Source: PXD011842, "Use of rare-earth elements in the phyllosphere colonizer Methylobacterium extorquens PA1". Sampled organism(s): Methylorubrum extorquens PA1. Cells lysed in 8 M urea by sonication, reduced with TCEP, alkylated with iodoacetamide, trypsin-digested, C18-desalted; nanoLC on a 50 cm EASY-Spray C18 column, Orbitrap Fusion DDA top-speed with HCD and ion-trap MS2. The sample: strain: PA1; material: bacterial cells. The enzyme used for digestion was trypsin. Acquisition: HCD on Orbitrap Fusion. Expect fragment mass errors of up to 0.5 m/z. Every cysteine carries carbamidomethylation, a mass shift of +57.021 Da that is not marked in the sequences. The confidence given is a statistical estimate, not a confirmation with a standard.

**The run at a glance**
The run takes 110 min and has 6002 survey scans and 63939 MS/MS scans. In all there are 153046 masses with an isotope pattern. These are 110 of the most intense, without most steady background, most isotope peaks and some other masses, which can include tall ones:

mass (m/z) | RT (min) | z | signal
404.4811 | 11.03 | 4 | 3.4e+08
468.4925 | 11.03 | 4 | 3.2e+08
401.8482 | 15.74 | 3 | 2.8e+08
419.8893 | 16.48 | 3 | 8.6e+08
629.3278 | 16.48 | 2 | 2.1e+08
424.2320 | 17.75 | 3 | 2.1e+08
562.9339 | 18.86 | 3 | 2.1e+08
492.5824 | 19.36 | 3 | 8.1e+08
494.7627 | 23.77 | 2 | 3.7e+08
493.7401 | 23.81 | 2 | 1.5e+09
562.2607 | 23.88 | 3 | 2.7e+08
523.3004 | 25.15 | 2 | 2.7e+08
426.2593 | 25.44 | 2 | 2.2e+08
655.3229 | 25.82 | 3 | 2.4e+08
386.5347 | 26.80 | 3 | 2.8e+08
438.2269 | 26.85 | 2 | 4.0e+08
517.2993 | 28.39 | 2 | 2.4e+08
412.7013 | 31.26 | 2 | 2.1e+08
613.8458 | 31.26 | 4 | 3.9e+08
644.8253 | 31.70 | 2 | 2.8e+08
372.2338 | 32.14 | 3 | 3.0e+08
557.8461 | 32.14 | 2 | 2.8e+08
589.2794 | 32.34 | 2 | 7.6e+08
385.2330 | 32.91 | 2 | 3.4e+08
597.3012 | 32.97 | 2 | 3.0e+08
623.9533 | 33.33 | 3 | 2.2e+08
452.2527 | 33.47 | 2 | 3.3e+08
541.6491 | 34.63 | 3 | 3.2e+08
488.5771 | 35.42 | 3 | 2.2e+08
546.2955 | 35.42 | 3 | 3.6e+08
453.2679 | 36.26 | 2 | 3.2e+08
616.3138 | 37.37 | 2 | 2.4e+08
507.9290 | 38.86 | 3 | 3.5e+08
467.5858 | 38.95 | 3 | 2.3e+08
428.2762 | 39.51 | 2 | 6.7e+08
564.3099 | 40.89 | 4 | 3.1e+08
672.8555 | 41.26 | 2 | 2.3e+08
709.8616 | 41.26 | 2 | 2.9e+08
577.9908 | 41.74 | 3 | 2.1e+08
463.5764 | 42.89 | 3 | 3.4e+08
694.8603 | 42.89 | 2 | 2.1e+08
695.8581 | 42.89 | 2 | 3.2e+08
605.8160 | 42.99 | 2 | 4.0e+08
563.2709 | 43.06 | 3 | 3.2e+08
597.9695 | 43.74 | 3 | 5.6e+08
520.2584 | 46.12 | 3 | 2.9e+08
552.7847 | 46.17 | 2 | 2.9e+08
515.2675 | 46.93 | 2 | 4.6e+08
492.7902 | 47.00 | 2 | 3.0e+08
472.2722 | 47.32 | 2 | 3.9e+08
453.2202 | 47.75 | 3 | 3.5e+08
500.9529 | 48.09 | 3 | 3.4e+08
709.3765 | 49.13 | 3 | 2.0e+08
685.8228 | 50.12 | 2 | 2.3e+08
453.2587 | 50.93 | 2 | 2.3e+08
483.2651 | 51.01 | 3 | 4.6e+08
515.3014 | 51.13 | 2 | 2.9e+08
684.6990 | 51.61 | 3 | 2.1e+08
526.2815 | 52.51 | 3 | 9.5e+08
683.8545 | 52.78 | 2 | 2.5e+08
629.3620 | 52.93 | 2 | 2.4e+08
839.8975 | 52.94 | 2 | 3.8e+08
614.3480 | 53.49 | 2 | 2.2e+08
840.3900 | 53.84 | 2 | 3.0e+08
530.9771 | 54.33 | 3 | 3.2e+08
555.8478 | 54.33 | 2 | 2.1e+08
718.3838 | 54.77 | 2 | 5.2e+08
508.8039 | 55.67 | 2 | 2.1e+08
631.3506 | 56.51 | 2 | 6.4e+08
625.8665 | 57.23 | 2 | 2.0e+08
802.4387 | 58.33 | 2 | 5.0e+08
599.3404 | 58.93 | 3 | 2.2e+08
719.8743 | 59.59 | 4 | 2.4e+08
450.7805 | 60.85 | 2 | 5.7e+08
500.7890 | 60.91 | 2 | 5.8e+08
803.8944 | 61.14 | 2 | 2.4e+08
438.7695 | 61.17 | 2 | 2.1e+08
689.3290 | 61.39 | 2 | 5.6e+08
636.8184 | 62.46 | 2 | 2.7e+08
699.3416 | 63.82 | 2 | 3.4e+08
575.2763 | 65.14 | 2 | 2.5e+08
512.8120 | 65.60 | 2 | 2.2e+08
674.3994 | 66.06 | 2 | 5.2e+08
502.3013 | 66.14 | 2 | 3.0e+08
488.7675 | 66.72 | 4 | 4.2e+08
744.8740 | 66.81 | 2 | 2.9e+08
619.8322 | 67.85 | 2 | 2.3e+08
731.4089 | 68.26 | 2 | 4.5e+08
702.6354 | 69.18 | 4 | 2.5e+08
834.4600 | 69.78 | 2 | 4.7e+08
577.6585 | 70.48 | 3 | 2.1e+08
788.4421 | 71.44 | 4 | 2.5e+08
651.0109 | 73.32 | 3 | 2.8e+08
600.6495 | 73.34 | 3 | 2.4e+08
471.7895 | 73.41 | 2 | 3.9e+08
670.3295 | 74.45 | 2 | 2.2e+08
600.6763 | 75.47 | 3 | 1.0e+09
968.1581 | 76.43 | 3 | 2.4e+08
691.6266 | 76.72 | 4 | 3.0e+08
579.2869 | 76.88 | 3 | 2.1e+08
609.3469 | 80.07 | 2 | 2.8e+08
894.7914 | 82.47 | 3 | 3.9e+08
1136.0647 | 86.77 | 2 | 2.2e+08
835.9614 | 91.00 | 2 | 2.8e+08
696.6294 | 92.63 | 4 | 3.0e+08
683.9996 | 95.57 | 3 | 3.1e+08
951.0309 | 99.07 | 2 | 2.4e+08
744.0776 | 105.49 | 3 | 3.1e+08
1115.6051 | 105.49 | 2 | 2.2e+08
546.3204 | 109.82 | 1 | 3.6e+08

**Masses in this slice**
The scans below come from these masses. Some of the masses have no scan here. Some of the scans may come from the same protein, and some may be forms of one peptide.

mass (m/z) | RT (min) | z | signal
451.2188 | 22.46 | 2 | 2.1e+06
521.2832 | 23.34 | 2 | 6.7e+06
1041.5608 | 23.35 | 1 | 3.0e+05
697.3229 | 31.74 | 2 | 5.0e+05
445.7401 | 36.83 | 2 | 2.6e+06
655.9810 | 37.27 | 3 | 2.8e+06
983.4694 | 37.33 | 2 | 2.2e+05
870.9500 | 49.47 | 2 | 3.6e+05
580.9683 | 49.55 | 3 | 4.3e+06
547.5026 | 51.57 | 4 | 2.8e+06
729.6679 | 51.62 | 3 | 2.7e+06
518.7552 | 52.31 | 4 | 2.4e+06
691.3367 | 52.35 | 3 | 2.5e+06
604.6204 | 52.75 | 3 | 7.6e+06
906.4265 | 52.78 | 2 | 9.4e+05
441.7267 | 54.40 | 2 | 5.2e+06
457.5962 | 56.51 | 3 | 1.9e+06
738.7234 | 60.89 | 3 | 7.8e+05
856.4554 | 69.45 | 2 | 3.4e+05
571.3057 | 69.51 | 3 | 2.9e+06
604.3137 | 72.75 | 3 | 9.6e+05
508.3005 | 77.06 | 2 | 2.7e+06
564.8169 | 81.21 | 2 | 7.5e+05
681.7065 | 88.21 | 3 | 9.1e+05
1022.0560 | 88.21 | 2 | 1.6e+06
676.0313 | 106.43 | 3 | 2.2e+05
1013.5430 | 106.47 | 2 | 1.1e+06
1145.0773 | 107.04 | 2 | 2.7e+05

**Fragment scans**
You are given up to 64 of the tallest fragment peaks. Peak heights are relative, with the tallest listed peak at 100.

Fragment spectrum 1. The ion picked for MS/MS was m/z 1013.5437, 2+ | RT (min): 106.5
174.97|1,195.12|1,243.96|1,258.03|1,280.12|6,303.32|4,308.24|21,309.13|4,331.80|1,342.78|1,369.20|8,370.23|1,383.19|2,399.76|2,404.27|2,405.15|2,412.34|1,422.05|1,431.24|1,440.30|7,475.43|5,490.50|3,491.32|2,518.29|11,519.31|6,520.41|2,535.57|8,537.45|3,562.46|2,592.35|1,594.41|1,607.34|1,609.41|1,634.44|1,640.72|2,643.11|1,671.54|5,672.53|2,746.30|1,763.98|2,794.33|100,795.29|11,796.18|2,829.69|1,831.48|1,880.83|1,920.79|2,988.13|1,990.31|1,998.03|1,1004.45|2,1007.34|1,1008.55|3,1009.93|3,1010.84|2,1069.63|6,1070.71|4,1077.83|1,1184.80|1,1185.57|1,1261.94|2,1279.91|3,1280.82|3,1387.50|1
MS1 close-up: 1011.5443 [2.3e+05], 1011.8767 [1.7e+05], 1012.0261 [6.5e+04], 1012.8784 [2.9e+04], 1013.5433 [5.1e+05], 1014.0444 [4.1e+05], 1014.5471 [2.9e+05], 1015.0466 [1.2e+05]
Assigned peaks: 303.32 is y2, 475.43 is y4, 671.54 is y6, 1069.63 is y10, 535.57 is y10++, 1279.91 is y12, 794.33 is y15++, 369.20 is b4, 440.30 is b5, 537.45 is b6, 370.23 is b4 isotope, 672.53 is y6 isotope, 1070.71 is y10 isotope
Putative peptide: [Gln->pyro-Glu]-QAADAPPLPLPGPFPVATQR
Confidence: 99%
Source protein: a variant or close relative of Metal-dependent carboxypeptidase (KEC54_01125, A0AAX3WHS1, Methylorubrum extorquens)

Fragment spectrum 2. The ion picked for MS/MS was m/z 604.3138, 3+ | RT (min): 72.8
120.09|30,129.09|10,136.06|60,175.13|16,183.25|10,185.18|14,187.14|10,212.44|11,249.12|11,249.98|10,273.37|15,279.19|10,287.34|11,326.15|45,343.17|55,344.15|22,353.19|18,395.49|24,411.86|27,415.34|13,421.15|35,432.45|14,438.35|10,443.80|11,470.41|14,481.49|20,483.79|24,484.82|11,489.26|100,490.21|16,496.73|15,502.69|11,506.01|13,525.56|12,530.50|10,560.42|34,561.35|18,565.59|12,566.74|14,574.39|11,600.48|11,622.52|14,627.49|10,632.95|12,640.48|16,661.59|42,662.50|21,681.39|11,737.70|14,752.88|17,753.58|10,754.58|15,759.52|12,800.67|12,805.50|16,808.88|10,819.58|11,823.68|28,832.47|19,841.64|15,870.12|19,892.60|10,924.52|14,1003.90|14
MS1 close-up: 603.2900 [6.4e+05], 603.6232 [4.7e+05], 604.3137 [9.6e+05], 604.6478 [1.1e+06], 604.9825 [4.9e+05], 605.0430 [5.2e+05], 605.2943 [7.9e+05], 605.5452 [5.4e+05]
Assigned peaks: 175.13 is y1, 432.45 is y4, 489.26 is y5, 560.42 is y6, 661.59 is y7, 343.17 is b2, 640.48 is b5, 753.58 is b6, 421.15 is b7++, 502.69 is b8++, 754.58 is b14++, 326.15 is b2-NH3, 129.09 is a1, 120.09 is F immonium, 136.06 is Y immonium, 490.21 is y5 isotope, 662.50 is y7 isotope
Putative peptide: RWPVTLSYFTAGAGER
Confidence: 99%
Source protein: Cell envelope integrity EipB family protein (KEC54_26970, A0AAX3WHH1, Methylorubrum extorquens)

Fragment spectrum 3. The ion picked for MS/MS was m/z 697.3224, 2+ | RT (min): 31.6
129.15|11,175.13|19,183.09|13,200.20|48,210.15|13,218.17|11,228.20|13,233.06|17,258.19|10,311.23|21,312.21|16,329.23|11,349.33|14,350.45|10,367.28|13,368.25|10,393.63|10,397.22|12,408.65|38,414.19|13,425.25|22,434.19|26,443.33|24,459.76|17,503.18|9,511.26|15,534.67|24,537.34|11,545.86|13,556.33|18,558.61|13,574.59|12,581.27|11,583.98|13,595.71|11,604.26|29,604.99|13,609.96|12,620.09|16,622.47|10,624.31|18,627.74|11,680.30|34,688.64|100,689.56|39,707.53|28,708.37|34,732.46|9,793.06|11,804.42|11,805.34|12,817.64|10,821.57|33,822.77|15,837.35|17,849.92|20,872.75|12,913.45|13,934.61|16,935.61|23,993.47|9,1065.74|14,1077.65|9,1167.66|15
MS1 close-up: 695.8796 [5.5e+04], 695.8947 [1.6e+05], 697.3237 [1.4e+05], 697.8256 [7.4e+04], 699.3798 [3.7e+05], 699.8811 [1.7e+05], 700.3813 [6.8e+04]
Assigned peaks: 175.13 is y1, 434.19 is y4, 620.09 is y6, 821.57 is y8, 934.61 is y9, 583.98 is y11++, 228.20 is b2, 329.23 is b3, 210.15 is b2-H2O, 311.23 is b3-H2O, 443.33 is b4-NH3, 556.33 is b5-NH3, 200.20 is a2, 688.64 is precursor-H2O++, 822.77 is y8 isotope
Putative peptide: QVTMLNSGESGDR
Confidence: 99%
Source protein: Cell envelope integrity EipB family protein (KEC54_26970, A0AAX3WHH1, Methylorubrum extorquens)

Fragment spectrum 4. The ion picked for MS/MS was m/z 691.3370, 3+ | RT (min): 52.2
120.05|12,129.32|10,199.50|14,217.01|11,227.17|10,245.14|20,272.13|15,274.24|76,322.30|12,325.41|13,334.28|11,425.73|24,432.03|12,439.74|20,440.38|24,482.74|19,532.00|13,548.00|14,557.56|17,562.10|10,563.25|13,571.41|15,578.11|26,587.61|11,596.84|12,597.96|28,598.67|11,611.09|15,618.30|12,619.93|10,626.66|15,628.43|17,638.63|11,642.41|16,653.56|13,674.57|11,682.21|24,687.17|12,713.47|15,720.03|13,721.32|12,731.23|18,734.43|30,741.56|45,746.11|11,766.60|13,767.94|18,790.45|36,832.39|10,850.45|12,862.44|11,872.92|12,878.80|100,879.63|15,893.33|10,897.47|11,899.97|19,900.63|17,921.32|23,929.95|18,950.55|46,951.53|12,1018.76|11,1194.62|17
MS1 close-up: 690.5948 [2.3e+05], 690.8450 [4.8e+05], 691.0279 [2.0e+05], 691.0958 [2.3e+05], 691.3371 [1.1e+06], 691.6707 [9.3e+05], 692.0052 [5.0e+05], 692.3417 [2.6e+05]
Assigned peaks: 274.24 is y2, 790.45 is y8, 950.55 is y9, 1194.62 is y11, 597.96 is y11++, 766.60 is y14++, 929.95 is y17++, 628.43 is b6, 741.56 is b7, 734.43 is b14++, 899.97 is b17++, 562.10 is b10++ or b16+++, 120.05 is F immonium, 951.53 is y9 isotope
Putative peptide: GRLDVSLHPFCGGATDDVR
Confidence: 99%
Source protein: Metal-dependent carboxypeptidase (KEC54_01125, A0AAX3WHS1, Methylorubrum extorquens)

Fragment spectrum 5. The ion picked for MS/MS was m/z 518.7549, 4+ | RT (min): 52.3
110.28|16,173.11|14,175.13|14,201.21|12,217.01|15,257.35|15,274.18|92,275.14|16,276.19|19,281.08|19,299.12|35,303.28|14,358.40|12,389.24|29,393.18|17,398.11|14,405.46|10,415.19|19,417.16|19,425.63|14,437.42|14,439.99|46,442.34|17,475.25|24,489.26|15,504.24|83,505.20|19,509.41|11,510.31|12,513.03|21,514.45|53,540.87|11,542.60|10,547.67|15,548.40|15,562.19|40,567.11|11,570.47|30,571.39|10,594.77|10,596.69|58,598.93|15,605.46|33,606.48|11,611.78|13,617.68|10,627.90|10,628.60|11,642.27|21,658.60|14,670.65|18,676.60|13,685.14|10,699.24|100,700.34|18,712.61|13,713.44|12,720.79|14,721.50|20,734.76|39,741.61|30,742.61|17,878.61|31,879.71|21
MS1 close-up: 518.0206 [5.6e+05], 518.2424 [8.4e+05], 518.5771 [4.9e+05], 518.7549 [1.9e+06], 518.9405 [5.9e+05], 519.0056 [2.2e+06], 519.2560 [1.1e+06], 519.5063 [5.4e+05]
Same neutral mass as scan 4, in a different charge state and at about the same time. The peaks in common include scan 4's b6, b7, b14++ and y2.
Assigned peaks: 175.13 is y1, 274.18 is y2, 389.24 is y3, 504.24 is y4, 605.46 is y5, 442.34 is b4, 628.60 is b6, 741.61 is b7, 878.61 is b8, 439.99 is b8++, 642.27 is b11++, 670.65 is b12++, 699.24 is b13++, 734.76 is b14++, 299.12 is a3, 562.19 is b10++ or b16+++, 514.45 is precursor-H2O++++, 110.28 is H immonium, 505.20 is y4 isotope, 606.48 is y5 isotope, 742.61 is b7 isotope, 879.71 is b8 isotope
Putative peptide: GRLDVSLHPFCGGATDDVR
Confidence: 99%
Source protein: Metal-dependent carboxypeptidase (KEC54_01125, A0AAX3WHS1, Methylorubrum extorquens)

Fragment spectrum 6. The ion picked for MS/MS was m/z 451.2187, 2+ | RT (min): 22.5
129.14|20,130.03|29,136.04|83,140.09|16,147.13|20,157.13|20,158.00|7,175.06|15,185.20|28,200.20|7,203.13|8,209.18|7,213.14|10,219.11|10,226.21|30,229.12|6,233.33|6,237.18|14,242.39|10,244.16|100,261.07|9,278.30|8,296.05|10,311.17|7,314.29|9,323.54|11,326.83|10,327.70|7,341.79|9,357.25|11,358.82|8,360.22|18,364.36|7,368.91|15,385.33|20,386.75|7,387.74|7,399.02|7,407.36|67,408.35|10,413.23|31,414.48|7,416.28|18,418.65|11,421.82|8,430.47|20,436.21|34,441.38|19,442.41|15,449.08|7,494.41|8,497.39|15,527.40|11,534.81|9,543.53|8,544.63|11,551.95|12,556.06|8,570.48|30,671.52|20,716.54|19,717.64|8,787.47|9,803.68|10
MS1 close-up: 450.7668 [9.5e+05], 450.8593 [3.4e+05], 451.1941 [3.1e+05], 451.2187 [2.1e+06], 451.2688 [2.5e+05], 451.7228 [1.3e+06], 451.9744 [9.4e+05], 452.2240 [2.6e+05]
Assigned peaks: 147.13 is y1, 244.16 is y2, 407.36 is y3, 570.48 is y4, 671.52 is y5, 386.75 is y6++, 129.14 is y1-H2O, 226.21 is y2-H2O, 213.14 is b2-H2O, 314.29 is b3-H2O, 203.13 is a2, 136.04 is Y immonium, 408.35 is y3 isotope
Putative peptide: ETTYYPK
Confidence: 99%
Source protein: Ribonuclease D (rnd, A0A2N9AQ72, Methylorubrum extorquens)

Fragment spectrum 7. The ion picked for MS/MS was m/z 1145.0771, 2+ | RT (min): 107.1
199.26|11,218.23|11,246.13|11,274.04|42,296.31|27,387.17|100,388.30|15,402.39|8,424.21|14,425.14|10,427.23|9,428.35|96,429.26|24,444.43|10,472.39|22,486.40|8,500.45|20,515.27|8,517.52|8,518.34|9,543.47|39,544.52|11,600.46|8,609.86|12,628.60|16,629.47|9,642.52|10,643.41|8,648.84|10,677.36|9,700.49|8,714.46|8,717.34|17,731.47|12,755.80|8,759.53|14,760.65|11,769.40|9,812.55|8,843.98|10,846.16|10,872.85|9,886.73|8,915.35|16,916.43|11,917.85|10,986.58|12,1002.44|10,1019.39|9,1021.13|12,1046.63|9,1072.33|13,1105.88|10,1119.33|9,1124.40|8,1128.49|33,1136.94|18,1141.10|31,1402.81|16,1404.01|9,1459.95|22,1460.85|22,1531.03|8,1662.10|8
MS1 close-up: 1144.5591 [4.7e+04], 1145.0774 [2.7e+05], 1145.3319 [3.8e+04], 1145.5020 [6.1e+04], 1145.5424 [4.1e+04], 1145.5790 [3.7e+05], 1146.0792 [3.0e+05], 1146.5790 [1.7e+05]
Assigned peaks: 218.23 is y2, 428.35 is y4, 543.47 is y5, 642.52 is y6, 755.80 is y7, 915.35 is y8, 986.58 is y9, 1402.81 is y13, 1459.95 is y14, 1531.03 is y15, 1662.10 is y16, 274.04 is b2, 387.17 is b3, 500.45 is b4, 628.60 is b5, 759.53 is b6, 812.55 is b7-H2O, 246.13 is a2, 472.39 is a4, 600.46 is a5, 731.47 is a6, 388.30 is b3 isotope, 429.26 is y4 isotope, 544.52 is y5 isotope, 916.43 is y8 isotope, 1460.85 is y14 isotope
Putative peptide: LCLIQMAGPDGFACLVDPLAK
Confidence: 99%
Source protein: Ribonuclease D (rnd, A0A2N9AQ72, Methylorubrum extorquens)

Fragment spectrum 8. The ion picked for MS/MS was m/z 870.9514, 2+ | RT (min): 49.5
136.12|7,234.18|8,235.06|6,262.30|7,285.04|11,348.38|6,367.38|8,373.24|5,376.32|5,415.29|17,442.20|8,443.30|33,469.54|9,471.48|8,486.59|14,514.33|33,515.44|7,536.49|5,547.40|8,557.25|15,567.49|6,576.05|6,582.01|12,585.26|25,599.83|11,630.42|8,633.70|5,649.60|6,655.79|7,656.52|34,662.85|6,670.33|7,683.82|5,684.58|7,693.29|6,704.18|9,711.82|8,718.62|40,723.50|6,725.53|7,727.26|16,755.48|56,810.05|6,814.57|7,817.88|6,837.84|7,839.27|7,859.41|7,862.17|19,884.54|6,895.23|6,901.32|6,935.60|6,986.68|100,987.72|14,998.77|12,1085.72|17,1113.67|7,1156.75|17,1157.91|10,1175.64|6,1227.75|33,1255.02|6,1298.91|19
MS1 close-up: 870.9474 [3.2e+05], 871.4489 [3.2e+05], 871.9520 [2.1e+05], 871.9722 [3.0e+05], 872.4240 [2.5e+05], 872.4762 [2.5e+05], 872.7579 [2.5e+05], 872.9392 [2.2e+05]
Assigned peaks: 234.18 is y2, 376.32 is y4, 986.68 is y10, 1085.72 is y11, 1156.75 is y12, 1227.75 is y13, 1298.91 is y14, 718.62 is y15++, 443.30 is b4, 514.33 is b5, 585.26 is b6, 656.52 is b7, 755.48 is b8, 814.57 is y8-H2O, 567.49 is b6-H2O, 415.29 is a4, 557.25 is a6, 862.17 is precursor-H2O++, 136.12 is Y immonium, 515.44 is b5 isotope, 987.72 is y10 isotope, 1157.91 is y12 isotope
Putative peptide: AYAHAAAVPGDLVEAASK
Confidence: 99%
Source protein: Metal-dependent carboxypeptidase (KEC54_01125, A0AAX3WHS1, Methylorubrum extorquens)

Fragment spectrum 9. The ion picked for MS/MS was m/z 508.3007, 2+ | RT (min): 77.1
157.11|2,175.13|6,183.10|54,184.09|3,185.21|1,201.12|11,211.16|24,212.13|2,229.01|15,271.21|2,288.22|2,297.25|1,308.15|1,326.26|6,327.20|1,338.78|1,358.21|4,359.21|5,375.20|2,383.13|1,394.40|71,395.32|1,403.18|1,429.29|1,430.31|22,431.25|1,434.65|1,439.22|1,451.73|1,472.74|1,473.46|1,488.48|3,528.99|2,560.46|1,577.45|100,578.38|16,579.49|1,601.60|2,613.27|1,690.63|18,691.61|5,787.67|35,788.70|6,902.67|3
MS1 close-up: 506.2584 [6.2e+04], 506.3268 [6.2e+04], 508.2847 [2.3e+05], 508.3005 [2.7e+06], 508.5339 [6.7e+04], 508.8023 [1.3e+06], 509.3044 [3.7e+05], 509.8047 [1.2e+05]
Assigned peaks: 175.13 is y1, 359.21 is y3, 430.31 is y4, 577.45 is y5, 690.63 is y6, 787.67 is y7, 394.40 is y7++, 902.67 is y8, 229.01 is b2, 326.26 is b3, 211.16 is b2-H2O, 201.12 is a2, 431.25 is y4 isotope, 578.38 is y5 isotope, 691.61 is y6 isotope, 788.70 is y7 isotope
Putative peptide: IDPIFAALR
Confidence: 99%
Source protein: Metal-dependent carboxypeptidase (KEC54_01125, A0AAX3WHS1, Methylorubrum extorquens)

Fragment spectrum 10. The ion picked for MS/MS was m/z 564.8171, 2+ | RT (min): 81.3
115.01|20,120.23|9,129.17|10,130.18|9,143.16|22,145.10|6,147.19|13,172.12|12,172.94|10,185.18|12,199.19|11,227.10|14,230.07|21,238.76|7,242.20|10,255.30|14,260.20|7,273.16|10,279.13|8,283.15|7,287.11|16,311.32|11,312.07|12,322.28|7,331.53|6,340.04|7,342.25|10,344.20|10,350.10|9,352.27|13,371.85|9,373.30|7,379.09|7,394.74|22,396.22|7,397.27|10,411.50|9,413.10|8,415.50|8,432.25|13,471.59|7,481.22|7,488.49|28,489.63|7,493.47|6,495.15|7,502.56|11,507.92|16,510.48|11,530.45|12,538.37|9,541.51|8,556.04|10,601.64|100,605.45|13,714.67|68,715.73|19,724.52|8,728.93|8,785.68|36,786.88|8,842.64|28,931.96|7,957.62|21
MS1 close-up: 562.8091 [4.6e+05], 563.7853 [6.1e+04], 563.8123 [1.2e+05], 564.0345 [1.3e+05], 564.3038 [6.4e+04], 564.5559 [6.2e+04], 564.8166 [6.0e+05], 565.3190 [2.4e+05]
Assigned peaks: 147.19 is y1, 260.20 is y2, 373.30 is y3, 488.49 is y4, 601.64 is y5, 714.67 is y6, 785.68 is y7, 842.64 is y8, 957.62 is y9, 507.92 is y10++, 115.01 is b2, 172.12 is b3, 287.11 is b4, 344.20 is b5, 129.17 is y1-H2O, 242.20 is y2-H2O, 397.27 is b6-H2O, 556.04 is precursor-H2O++, 489.63 is y4 isotope, 715.73 is y6 isotope, 786.88 is y7 isotope
Putative peptide: GGGN[Deamidated]GALIDLLK
Confidence: 98%
Source protein: Ribonuclease D (rnd, A0A2N9AQ72, Methylorubrum extorquens)

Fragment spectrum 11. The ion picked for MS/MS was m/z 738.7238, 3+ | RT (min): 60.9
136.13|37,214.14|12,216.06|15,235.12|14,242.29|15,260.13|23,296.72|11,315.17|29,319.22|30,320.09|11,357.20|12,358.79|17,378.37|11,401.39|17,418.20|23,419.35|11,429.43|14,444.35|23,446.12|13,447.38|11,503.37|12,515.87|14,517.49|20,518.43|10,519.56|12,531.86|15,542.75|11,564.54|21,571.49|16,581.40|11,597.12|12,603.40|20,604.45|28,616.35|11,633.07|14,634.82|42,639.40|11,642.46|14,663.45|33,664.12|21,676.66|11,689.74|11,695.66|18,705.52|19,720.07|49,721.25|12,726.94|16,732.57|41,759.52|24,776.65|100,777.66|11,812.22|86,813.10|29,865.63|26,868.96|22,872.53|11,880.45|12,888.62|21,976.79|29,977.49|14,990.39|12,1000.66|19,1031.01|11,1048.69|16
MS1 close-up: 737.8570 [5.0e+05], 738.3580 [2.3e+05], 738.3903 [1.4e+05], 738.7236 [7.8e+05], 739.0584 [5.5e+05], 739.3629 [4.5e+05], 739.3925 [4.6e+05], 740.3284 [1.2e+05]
Assigned peaks: 759.52 is y7, 634.82 is y12++, 720.07 is y14++, 812.22 is y16++, 868.96 is y17++, 976.79 is y19++, 378.37 is b3, 503.37 is y4-NH3, 663.45 is b6 or y13++, 776.65 is y15++ or b7, 136.13 is Y immonium
Putative peptide: VYDTLAIIGRPNAAPAADTER
Confidence: 90%
Source protein: Cell envelope integrity EipB family protein (KEC54_26970, A0AAX3WHH1, Methylorubrum extorquens)

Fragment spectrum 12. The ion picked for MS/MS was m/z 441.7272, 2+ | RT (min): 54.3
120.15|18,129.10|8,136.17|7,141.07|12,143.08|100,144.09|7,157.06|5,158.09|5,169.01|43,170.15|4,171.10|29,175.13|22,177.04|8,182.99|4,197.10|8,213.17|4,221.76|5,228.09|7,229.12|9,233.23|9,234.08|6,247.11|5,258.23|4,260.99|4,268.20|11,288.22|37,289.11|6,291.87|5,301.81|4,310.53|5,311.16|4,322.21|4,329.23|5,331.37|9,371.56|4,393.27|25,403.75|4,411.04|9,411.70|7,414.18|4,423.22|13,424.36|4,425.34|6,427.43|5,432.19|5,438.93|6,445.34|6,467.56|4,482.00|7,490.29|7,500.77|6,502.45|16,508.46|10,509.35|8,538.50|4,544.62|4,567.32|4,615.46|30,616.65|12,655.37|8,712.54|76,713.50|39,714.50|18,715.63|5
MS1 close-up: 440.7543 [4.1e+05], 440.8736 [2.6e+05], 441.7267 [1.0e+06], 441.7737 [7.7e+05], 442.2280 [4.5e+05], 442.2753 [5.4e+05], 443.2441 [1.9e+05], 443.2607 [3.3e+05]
Assigned peaks: 175.13 is y1, 393.27 is y3, 508.46 is y4, 655.37 is y5, 712.54 is y6, 171.10 is b2, 229.12 is y2-NH3, 143.08 is a2, 120.15 is F immonium, 713.50 is y6 isotope
Putative peptide: AVGFDFAR
Confidence: 98%
Source protein: Metal-dependent carboxypeptidase (KEC54_01125, A0AAX3WHS1, Methylorubrum extorquens)

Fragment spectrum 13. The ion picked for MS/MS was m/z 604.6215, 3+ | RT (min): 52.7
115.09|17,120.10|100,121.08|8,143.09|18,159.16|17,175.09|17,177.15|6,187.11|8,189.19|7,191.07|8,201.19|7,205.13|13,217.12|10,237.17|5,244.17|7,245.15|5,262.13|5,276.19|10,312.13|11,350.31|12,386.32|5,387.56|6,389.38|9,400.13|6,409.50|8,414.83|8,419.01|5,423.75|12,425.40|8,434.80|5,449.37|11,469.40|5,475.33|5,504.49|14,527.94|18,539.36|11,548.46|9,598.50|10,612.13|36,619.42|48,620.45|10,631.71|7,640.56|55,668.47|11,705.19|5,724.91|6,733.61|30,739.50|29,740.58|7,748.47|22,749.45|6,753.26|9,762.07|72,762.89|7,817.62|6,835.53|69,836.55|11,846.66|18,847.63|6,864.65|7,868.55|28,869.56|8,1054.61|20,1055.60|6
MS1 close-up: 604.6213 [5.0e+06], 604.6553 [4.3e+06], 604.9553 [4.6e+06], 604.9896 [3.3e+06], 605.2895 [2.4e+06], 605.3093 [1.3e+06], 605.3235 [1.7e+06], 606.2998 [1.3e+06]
Assigned peaks: 175.09 is y1, 312.13 is y2, 425.40 is y3, 539.36 is y4, 668.47 is y5, 739.50 is y6, 868.55 is y7, 434.80 is y7++, 1054.61 is y8, 527.94 is y8++, 612.13 is y10++, 640.56 is y11++, 705.19 is y12++, 733.61 is y13++, 762.07 is y14++, 835.53 is y15++, 143.09 is b2, 386.32 is b5-H2O, 115.09 is a2, 262.13 is a3, 120.10 is F immonium, 159.16 is W immonium, 740.58 is y6 isotope, 869.56 is y7 isotope
Putative peptide: AAFGGEGPAWEAENLHR
Confidence: 99%
Source protein: Metal-dependent carboxypeptidase (KEC54_01125, A0AAX3WHS1, Methylorubrum extorquens)

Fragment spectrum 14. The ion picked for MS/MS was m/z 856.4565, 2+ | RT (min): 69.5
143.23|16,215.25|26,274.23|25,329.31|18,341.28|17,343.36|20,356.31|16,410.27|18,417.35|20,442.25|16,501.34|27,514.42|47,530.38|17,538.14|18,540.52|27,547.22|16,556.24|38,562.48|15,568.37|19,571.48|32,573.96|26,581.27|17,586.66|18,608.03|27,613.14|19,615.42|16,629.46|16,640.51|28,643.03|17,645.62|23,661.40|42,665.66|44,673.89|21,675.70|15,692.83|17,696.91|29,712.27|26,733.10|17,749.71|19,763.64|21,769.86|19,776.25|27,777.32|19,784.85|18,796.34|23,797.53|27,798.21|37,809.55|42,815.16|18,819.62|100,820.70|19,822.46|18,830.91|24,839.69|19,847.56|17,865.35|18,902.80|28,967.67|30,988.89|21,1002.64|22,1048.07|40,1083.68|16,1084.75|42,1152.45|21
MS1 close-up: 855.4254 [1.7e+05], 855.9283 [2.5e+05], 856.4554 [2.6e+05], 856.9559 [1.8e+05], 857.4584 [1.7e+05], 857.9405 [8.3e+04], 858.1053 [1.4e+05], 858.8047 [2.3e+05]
Assigned peaks: 514.42 is y4, 819.62 is y7, 1083.68 is y9, 749.71 is y13++, 215.25 is b2, 530.38 is b5, 629.46 is b6, 798.21 is y14-H2O++, 847.56 is precursor-H2O++, 820.70 is y7 isotope
Putative peptide: VDADEVTYPAHILLR
Confidence: 85%
Other contenders: something unlisted [15%]
Source protein: Metal-dependent carboxypeptidase (KEC54_01125, A0AAX3WHS1, Methylorubrum extorquens)

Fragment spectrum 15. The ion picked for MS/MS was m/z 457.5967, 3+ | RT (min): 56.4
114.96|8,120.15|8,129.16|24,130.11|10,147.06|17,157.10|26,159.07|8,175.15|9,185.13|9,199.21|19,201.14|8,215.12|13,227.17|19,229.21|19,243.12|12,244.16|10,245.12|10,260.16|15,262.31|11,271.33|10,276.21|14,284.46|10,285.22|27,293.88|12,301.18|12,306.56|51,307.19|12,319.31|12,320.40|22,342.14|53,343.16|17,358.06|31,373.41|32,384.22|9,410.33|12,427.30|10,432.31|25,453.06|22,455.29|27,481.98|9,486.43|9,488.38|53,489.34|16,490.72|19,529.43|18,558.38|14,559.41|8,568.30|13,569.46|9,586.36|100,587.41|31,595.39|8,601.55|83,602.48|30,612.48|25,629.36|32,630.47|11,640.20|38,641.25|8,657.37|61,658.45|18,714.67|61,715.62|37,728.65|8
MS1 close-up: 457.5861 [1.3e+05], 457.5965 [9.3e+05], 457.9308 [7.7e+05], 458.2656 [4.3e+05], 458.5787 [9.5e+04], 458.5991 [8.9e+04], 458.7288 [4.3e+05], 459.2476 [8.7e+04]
Relative to scan 10, the neutral mass is about 242.15 Da heavier. Recurring here: that scan's y1, y2, y3, y4, y5 and y6. Moved by the same mass: scan 10's b4 to 529.43 (b6 here), b5 to 586.36 (b7 here).
Assigned peaks: 147.06 is y1, 260.16 is y2, 373.41 is y3, 488.38 is y4, 601.55 is y5, 714.67 is y6, 301.18 is b3, 529.43 is b6, 586.36 is b7, 293.88 is b7++, 657.37 is b8, 129.16 is y1-H2O, 227.17 is b2-NH3, 358.06 is b4 or y6++, 489.34 is y4 isotope, 587.41 is b7 isotope, 602.48 is y5 isotope, 658.45 is b8 isotope, 715.62 is y6 isotope
Putative peptide: SRGGGNGALIDLLK
Confidence: 99%
Source protein: Ribonuclease D (rnd, A0A2N9AQ72, Methylorubrum extorquens)

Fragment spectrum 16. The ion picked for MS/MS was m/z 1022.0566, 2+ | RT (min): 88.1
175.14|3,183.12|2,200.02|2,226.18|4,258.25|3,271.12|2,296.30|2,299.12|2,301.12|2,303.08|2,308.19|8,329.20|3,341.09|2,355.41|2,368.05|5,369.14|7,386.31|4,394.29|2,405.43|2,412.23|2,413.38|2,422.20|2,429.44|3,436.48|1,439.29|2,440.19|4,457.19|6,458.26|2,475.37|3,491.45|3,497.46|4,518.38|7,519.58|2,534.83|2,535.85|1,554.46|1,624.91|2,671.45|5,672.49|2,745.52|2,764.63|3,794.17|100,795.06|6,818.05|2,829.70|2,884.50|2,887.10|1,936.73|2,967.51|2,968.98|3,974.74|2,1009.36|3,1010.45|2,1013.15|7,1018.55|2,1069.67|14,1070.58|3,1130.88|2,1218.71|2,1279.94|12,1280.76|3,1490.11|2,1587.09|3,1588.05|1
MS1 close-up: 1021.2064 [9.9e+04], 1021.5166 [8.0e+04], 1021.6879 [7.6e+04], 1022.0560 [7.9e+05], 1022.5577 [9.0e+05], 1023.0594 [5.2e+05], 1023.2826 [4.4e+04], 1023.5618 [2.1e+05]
Against scan 1, the neutral mass is about 17.03 Da heavier. The peaks in common include scan 1's y4, y6, y10, y12 and y15++.
Assigned peaks: 175.14 is y1, 475.37 is y4, 671.45 is y6, 1069.67 is y10, 1279.94 is y12, 1490.11 is y14, 745.52 is y14++, 1587.09 is y15, 794.17 is y15++, 829.70 is y16++, 271.12 is b3, 764.63 is b8, 368.05 is b4-H2O, 369.14 is b4-NH3, 440.19 is b5-NH3, 429.44 is a5, 1013.15 is precursor-H2O++, 672.49 is y6 isotope, 1070.58 is y10 isotope, 1280.76 is y12 isotope, 1588.05 is y15 isotope
Putative peptide: QAADAPPLPLPGPFPVATQR
Confidence: 99%
Source protein: a variant or close relative of Metal-dependent carboxypeptidase (KEC54_01125, A0AAX3WHS1, Methylorubrum extorquens)

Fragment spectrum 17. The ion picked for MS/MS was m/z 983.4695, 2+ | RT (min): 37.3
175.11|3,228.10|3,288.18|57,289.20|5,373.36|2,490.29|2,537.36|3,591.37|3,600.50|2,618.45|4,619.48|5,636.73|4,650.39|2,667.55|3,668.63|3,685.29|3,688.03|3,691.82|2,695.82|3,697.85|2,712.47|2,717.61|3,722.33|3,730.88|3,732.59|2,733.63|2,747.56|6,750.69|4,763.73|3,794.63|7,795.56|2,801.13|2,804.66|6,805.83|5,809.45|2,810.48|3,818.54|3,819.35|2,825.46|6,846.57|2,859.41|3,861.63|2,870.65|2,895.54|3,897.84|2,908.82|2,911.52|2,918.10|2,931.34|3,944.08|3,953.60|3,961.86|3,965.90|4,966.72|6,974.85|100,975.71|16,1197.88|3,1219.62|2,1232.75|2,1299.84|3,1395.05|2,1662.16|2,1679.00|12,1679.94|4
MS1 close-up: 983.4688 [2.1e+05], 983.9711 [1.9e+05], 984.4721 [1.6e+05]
Assigned peaks: 175.11 is y1, 288.18 is y2, 490.29 is y4, 591.37 is y5, 747.56 is y6, 228.10 is b2, 1219.62 is b12, 1679.00 is b16, 974.85 is precursor-H2O++, 1679.94 is b16 isotope
Putative peptide: QVTMLNSGESGDRTSDLR
Confidence: 90%
Source protein: Cell envelope integrity EipB family protein (KEC54_26970, A0AAX3WHH1, Methylorubrum extorquens)

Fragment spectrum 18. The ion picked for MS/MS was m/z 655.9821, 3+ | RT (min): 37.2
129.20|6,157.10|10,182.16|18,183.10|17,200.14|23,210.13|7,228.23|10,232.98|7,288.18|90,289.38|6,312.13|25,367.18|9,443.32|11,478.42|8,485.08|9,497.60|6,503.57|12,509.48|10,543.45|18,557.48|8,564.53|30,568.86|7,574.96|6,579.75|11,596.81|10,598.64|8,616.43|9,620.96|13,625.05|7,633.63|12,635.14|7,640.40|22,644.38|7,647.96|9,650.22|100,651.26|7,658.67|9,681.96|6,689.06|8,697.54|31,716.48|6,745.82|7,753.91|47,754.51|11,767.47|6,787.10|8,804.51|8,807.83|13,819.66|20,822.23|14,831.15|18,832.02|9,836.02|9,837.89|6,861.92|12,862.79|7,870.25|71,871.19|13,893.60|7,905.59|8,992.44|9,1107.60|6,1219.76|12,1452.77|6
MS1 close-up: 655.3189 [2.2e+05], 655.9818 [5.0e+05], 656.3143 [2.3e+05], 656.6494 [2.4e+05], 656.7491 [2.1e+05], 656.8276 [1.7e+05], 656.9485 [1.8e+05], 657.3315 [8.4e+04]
Same neutral mass as scan 17, in a different charge state and at about the same time. Shared peaks include scan 17's b2, b12 and y2.
Assigned peaks: 288.18 is y2, 596.81 is y11++, 640.40 is y12++, 697.54 is y13++, 753.91 is y14++, 819.66 is y15++, 870.25 is y16++, 228.23 is b2, 1219.76 is b12, 157.10 is y1-H2O, 210.13 is b2-H2O, 312.13 is b3-NH3, 443.32 is b4-NH3, 200.14 is a2, 650.22 is precursor-H2O+++
Putative peptide: QVTMLNSGESGDRTSDLR
Confidence: 99%
Source protein: Cell envelope integrity EipB family protein (KEC54_26970, A0AAX3WHH1, Methylorubrum extorquens)

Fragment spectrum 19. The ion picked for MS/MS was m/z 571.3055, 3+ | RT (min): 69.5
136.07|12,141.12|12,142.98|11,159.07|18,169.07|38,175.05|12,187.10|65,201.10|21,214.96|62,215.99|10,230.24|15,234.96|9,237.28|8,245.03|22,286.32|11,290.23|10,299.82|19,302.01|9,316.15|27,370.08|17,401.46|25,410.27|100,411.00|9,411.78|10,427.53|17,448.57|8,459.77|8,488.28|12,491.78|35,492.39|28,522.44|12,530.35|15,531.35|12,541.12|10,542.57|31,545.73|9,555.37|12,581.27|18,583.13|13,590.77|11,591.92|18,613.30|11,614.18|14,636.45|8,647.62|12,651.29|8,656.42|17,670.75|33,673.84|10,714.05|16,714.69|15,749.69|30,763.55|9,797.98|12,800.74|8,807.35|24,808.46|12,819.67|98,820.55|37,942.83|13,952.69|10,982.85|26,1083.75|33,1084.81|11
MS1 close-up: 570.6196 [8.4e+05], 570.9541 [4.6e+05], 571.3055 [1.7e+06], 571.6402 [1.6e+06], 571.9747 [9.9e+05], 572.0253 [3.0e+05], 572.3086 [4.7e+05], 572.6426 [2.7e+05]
Same neutral mass as scan 14, in a different charge state and at about the same time. Recurring here: scan 14's b5, y7, y9 and y13++.
Assigned peaks: 401.46 is y3, 651.29 is y5, 819.67 is y7, 410.27 is y7++, 982.85 is y8, 491.78 is y8++, 1083.75 is y9, 542.57 is y9++, 591.92 is y10++, 714.05 is y12++, 749.69 is y13++, 807.35 is y14++, 286.32 is b3, 530.35 is b5, 522.44 is b10-H2O++, 187.10 is a2, 647.62 is b12-H2O++ or y11-H2O++, 656.42 is b12++ or y11++, 136.07 is Y immonium, 820.55 is y7 isotope, 1084.81 is y9 isotope
Putative peptide: VDADEVTYPAHILLR
Confidence: 99%
Source protein: Metal-dependent carboxypeptidase (KEC54_01125, A0AAX3WHS1, Methylorubrum extorquens)

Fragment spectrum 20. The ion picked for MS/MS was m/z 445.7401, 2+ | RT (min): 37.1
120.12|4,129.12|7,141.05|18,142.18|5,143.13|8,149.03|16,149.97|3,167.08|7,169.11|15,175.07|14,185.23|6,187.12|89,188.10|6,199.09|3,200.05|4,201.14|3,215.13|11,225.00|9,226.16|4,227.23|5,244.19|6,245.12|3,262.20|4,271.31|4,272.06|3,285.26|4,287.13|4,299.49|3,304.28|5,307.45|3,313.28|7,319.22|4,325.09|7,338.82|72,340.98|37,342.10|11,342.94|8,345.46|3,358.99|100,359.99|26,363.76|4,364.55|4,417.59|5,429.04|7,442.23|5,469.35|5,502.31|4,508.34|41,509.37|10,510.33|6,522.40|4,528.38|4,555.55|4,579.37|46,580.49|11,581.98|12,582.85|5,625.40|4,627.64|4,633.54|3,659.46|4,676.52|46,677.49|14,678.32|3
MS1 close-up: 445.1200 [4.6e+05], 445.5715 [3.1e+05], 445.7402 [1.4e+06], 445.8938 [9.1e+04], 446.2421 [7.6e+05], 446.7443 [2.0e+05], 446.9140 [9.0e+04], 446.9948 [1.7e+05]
Assigned peaks: 175.07 is y1, 304.28 is y2, 508.34 is y4, 579.37 is y5, 676.52 is y6, 338.82 is y6++, 215.13 is b2, 187.12 is a2, 120.12 is F immonium, 509.37 is y4 isotope, 580.49 is y5 isotope, 677.49 is y6 isotope
Putative peptide: TIPAGFER
Confidence: 80%
Other contenders: something unlisted [20%]
Source protein: Ribonuclease D (rnd, A0A2N9AQ72, Methylorubrum extorquens), if the peptide is right

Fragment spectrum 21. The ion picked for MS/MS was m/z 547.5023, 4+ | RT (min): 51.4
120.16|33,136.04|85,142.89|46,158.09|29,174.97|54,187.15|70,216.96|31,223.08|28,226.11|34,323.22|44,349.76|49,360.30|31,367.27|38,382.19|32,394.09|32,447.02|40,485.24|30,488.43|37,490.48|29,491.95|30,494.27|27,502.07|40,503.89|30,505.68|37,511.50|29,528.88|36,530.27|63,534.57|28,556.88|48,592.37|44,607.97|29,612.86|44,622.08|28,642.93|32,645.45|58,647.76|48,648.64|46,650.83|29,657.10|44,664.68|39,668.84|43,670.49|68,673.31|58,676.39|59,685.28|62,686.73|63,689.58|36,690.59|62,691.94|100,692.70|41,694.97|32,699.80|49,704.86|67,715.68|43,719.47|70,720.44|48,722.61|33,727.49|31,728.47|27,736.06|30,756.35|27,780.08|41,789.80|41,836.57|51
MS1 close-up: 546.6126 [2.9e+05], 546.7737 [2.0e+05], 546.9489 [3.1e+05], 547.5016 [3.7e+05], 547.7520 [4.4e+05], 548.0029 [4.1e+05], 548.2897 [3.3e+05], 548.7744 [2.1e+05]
Assigned peaks: 174.97 is y1, 490.48 is y3, 676.39 is y5, 556.88 is y9++, 592.37 is y10++, 657.10 is y11++, 367.27 is b6++, 699.80 is b13++, 756.35 is b14++, 120.16 is F immonium
Putative peptide: NAERFDAAEAEGHLGEWER
Confidence: 99%
Source protein: a variant or close relative of Metal-dependent carboxypeptidase (KEC54_01125, A0AAX3WHS1, Methylorubrum extorquens)

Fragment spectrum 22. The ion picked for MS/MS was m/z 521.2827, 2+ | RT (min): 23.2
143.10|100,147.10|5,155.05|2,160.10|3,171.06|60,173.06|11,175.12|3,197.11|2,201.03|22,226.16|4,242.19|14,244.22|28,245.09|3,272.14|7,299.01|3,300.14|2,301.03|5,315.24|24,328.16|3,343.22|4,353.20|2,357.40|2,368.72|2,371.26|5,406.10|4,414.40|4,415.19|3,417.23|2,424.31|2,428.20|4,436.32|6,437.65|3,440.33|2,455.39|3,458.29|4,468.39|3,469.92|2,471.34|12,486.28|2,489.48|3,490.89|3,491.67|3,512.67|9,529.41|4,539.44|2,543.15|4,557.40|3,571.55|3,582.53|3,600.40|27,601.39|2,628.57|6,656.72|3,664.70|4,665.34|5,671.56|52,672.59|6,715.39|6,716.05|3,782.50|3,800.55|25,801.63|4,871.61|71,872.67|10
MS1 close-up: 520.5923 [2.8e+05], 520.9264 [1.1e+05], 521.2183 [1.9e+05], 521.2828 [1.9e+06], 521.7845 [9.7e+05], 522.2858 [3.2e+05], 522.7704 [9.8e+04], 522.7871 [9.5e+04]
Assigned peaks: 147.10 is y1, 244.22 is y2, 315.24 is y3, 414.40 is y4, 471.34 is y5, 600.40 is y6, 671.56 is y7, 800.55 is y8, 871.61 is y9, 171.06 is b2, 242.19 is b3, 371.26 is b4, 226.16 is y2-H2O, 782.50 is y8-H2O, 353.20 is b4-H2O, 424.31 is b5-H2O, 143.10 is a2, 343.22 is a4, 512.67 is precursor-H2O++, 601.39 is y6 isotope, 672.59 is y7 isotope, 801.63 is y8 isotope, 872.67 is y9 isotope
Putative peptide: AVAEAEGVAPK
Confidence: 99%
Source protein: Ribonuclease D (rnd, A0A2N9AQ72, Methylorubrum extorquens)

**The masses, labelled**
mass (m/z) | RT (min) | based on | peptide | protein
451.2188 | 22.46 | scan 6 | ETTYYPK | rnd
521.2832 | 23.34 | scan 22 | AVAEAEGVAPK | rnd
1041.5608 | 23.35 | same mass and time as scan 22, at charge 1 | AVAEAEGVAPK | rnd
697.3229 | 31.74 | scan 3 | QVTMLNSGESGDR | Cell envelope integrity EipB family protein (A0AAX3WHH1)
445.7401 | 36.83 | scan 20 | TIPAGFER (uncertain) | rnd, if the peptide is right
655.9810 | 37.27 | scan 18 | QVTMLNSGESGDRTSDLR | Cell envelope integrity EipB family protein (A0AAX3WHH1)
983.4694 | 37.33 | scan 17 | QVTMLNSGESGDRTSDLR | Cell envelope integrity EipB family protein (A0AAX3WHH1)
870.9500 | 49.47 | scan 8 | AYAHAAAVPGDLVEAASK | Metal-dependent carboxypeptidase (A0AAX3WHS1)
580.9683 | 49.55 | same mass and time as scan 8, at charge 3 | AYAHAAAVPGDLVEAASK | Metal-dependent carboxypeptidase (A0AAX3WHS1)
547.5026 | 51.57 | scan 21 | NAERFDAAEAEGHLGEWER | a variant or close relative of Metal-dependent carboxypeptidase (A0AAX3WHS1)
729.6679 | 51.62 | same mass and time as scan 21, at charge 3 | NAERFDAAEAEGHLGEWER | a variant or close relative of Metal-dependent carboxypeptidase (A0AAX3WHS1)
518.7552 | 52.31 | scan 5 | GRLDVSLHPFCGGATDDVR | Metal-dependent carboxypeptidase (A0AAX3WHS1)
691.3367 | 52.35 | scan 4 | GRLDVSLHPFCGGATDDVR | Metal-dependent carboxypeptidase (A0AAX3WHS1)
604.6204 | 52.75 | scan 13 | AAFGGEGPAWEAENLHR | Metal-dependent carboxypeptidase (A0AAX3WHS1)
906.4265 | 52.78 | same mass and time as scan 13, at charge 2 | AAFGGEGPAWEAENLHR | Metal-dependent carboxypeptidase (A0AAX3WHS1)
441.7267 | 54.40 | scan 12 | AVGFDFAR | Metal-dependent carboxypeptidase (A0AAX3WHS1)
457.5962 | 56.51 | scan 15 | SRGGGNGALIDLLK | rnd
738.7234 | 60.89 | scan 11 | VYDTLAIIGRPNAAPAADTER | Cell envelope integrity EipB family protein (A0AAX3WHH1)
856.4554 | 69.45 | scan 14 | VDADEVTYPAHILLR | Metal-dependent carboxypeptidase (A0AAX3WHS1)
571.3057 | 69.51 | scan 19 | VDADEVTYPAHILLR | Metal-dependent carboxypeptidase (A0AAX3WHS1)
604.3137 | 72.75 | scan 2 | RWPVTLSYFTAGAGER | Cell envelope integrity EipB family protein (A0AAX3WHH1)
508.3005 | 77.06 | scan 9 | IDPIFAALR | Metal-dependent carboxypeptidase (A0AAX3WHS1)
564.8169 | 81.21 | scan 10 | GGGN[Deamidated]GALIDLLK | rnd
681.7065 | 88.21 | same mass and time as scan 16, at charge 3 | QAADAPPLPLPGPFPVATQR | a variant or close relative of Metal-dependent carboxypeptidase (A0AAX3WHS1)
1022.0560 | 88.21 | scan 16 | QAADAPPLPLPGPFPVATQR | a variant or close relative of Metal-dependent carboxypeptidase (A0AAX3WHS1)
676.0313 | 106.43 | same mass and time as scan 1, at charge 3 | [Gln->pyro-Glu]-QAADAPPLPLPGPFPVATQR | a variant or close relative of Metal-dependent carboxypeptidase (A0AAX3WHS1)
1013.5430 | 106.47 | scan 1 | [Gln->pyro-Glu]-QAADAPPLPLPGPFPVATQR | a variant or close relative of Metal-dependent carboxypeptidase (A0AAX3WHS1)
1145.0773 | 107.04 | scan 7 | LCLIQMAGPDGFACLVDPLAK | rnd

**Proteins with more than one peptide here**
- Scans 1, 4, 5, 8, 9, 12, 13, 14, 16, 19 and 21: 8 peptides of Metal-dependent carboxypeptidase (KEC54_01125, A0AAX3WHS1, Methylorubrum extorquens) or of its close relatives.
- Scans 2, 3, 11, 17 and 18: 4 peptides of Cell envelope integrity EipB family protein (KEC54_26970, A0AAX3WHH1, Methylorubrum extorquens). These scans cover residues 81-98, 189-209 and 223-238 of its 288 residues.
- Scans 6, 7, 10, 15 and 22: 5 peptides of Ribonuclease D (rnd, A0A2N9AQ72, Methylorubrum extorquens). These scans cover residues 32-59, 299-312 and 317-327 of its 384 residues. Scan 20 may belong here too.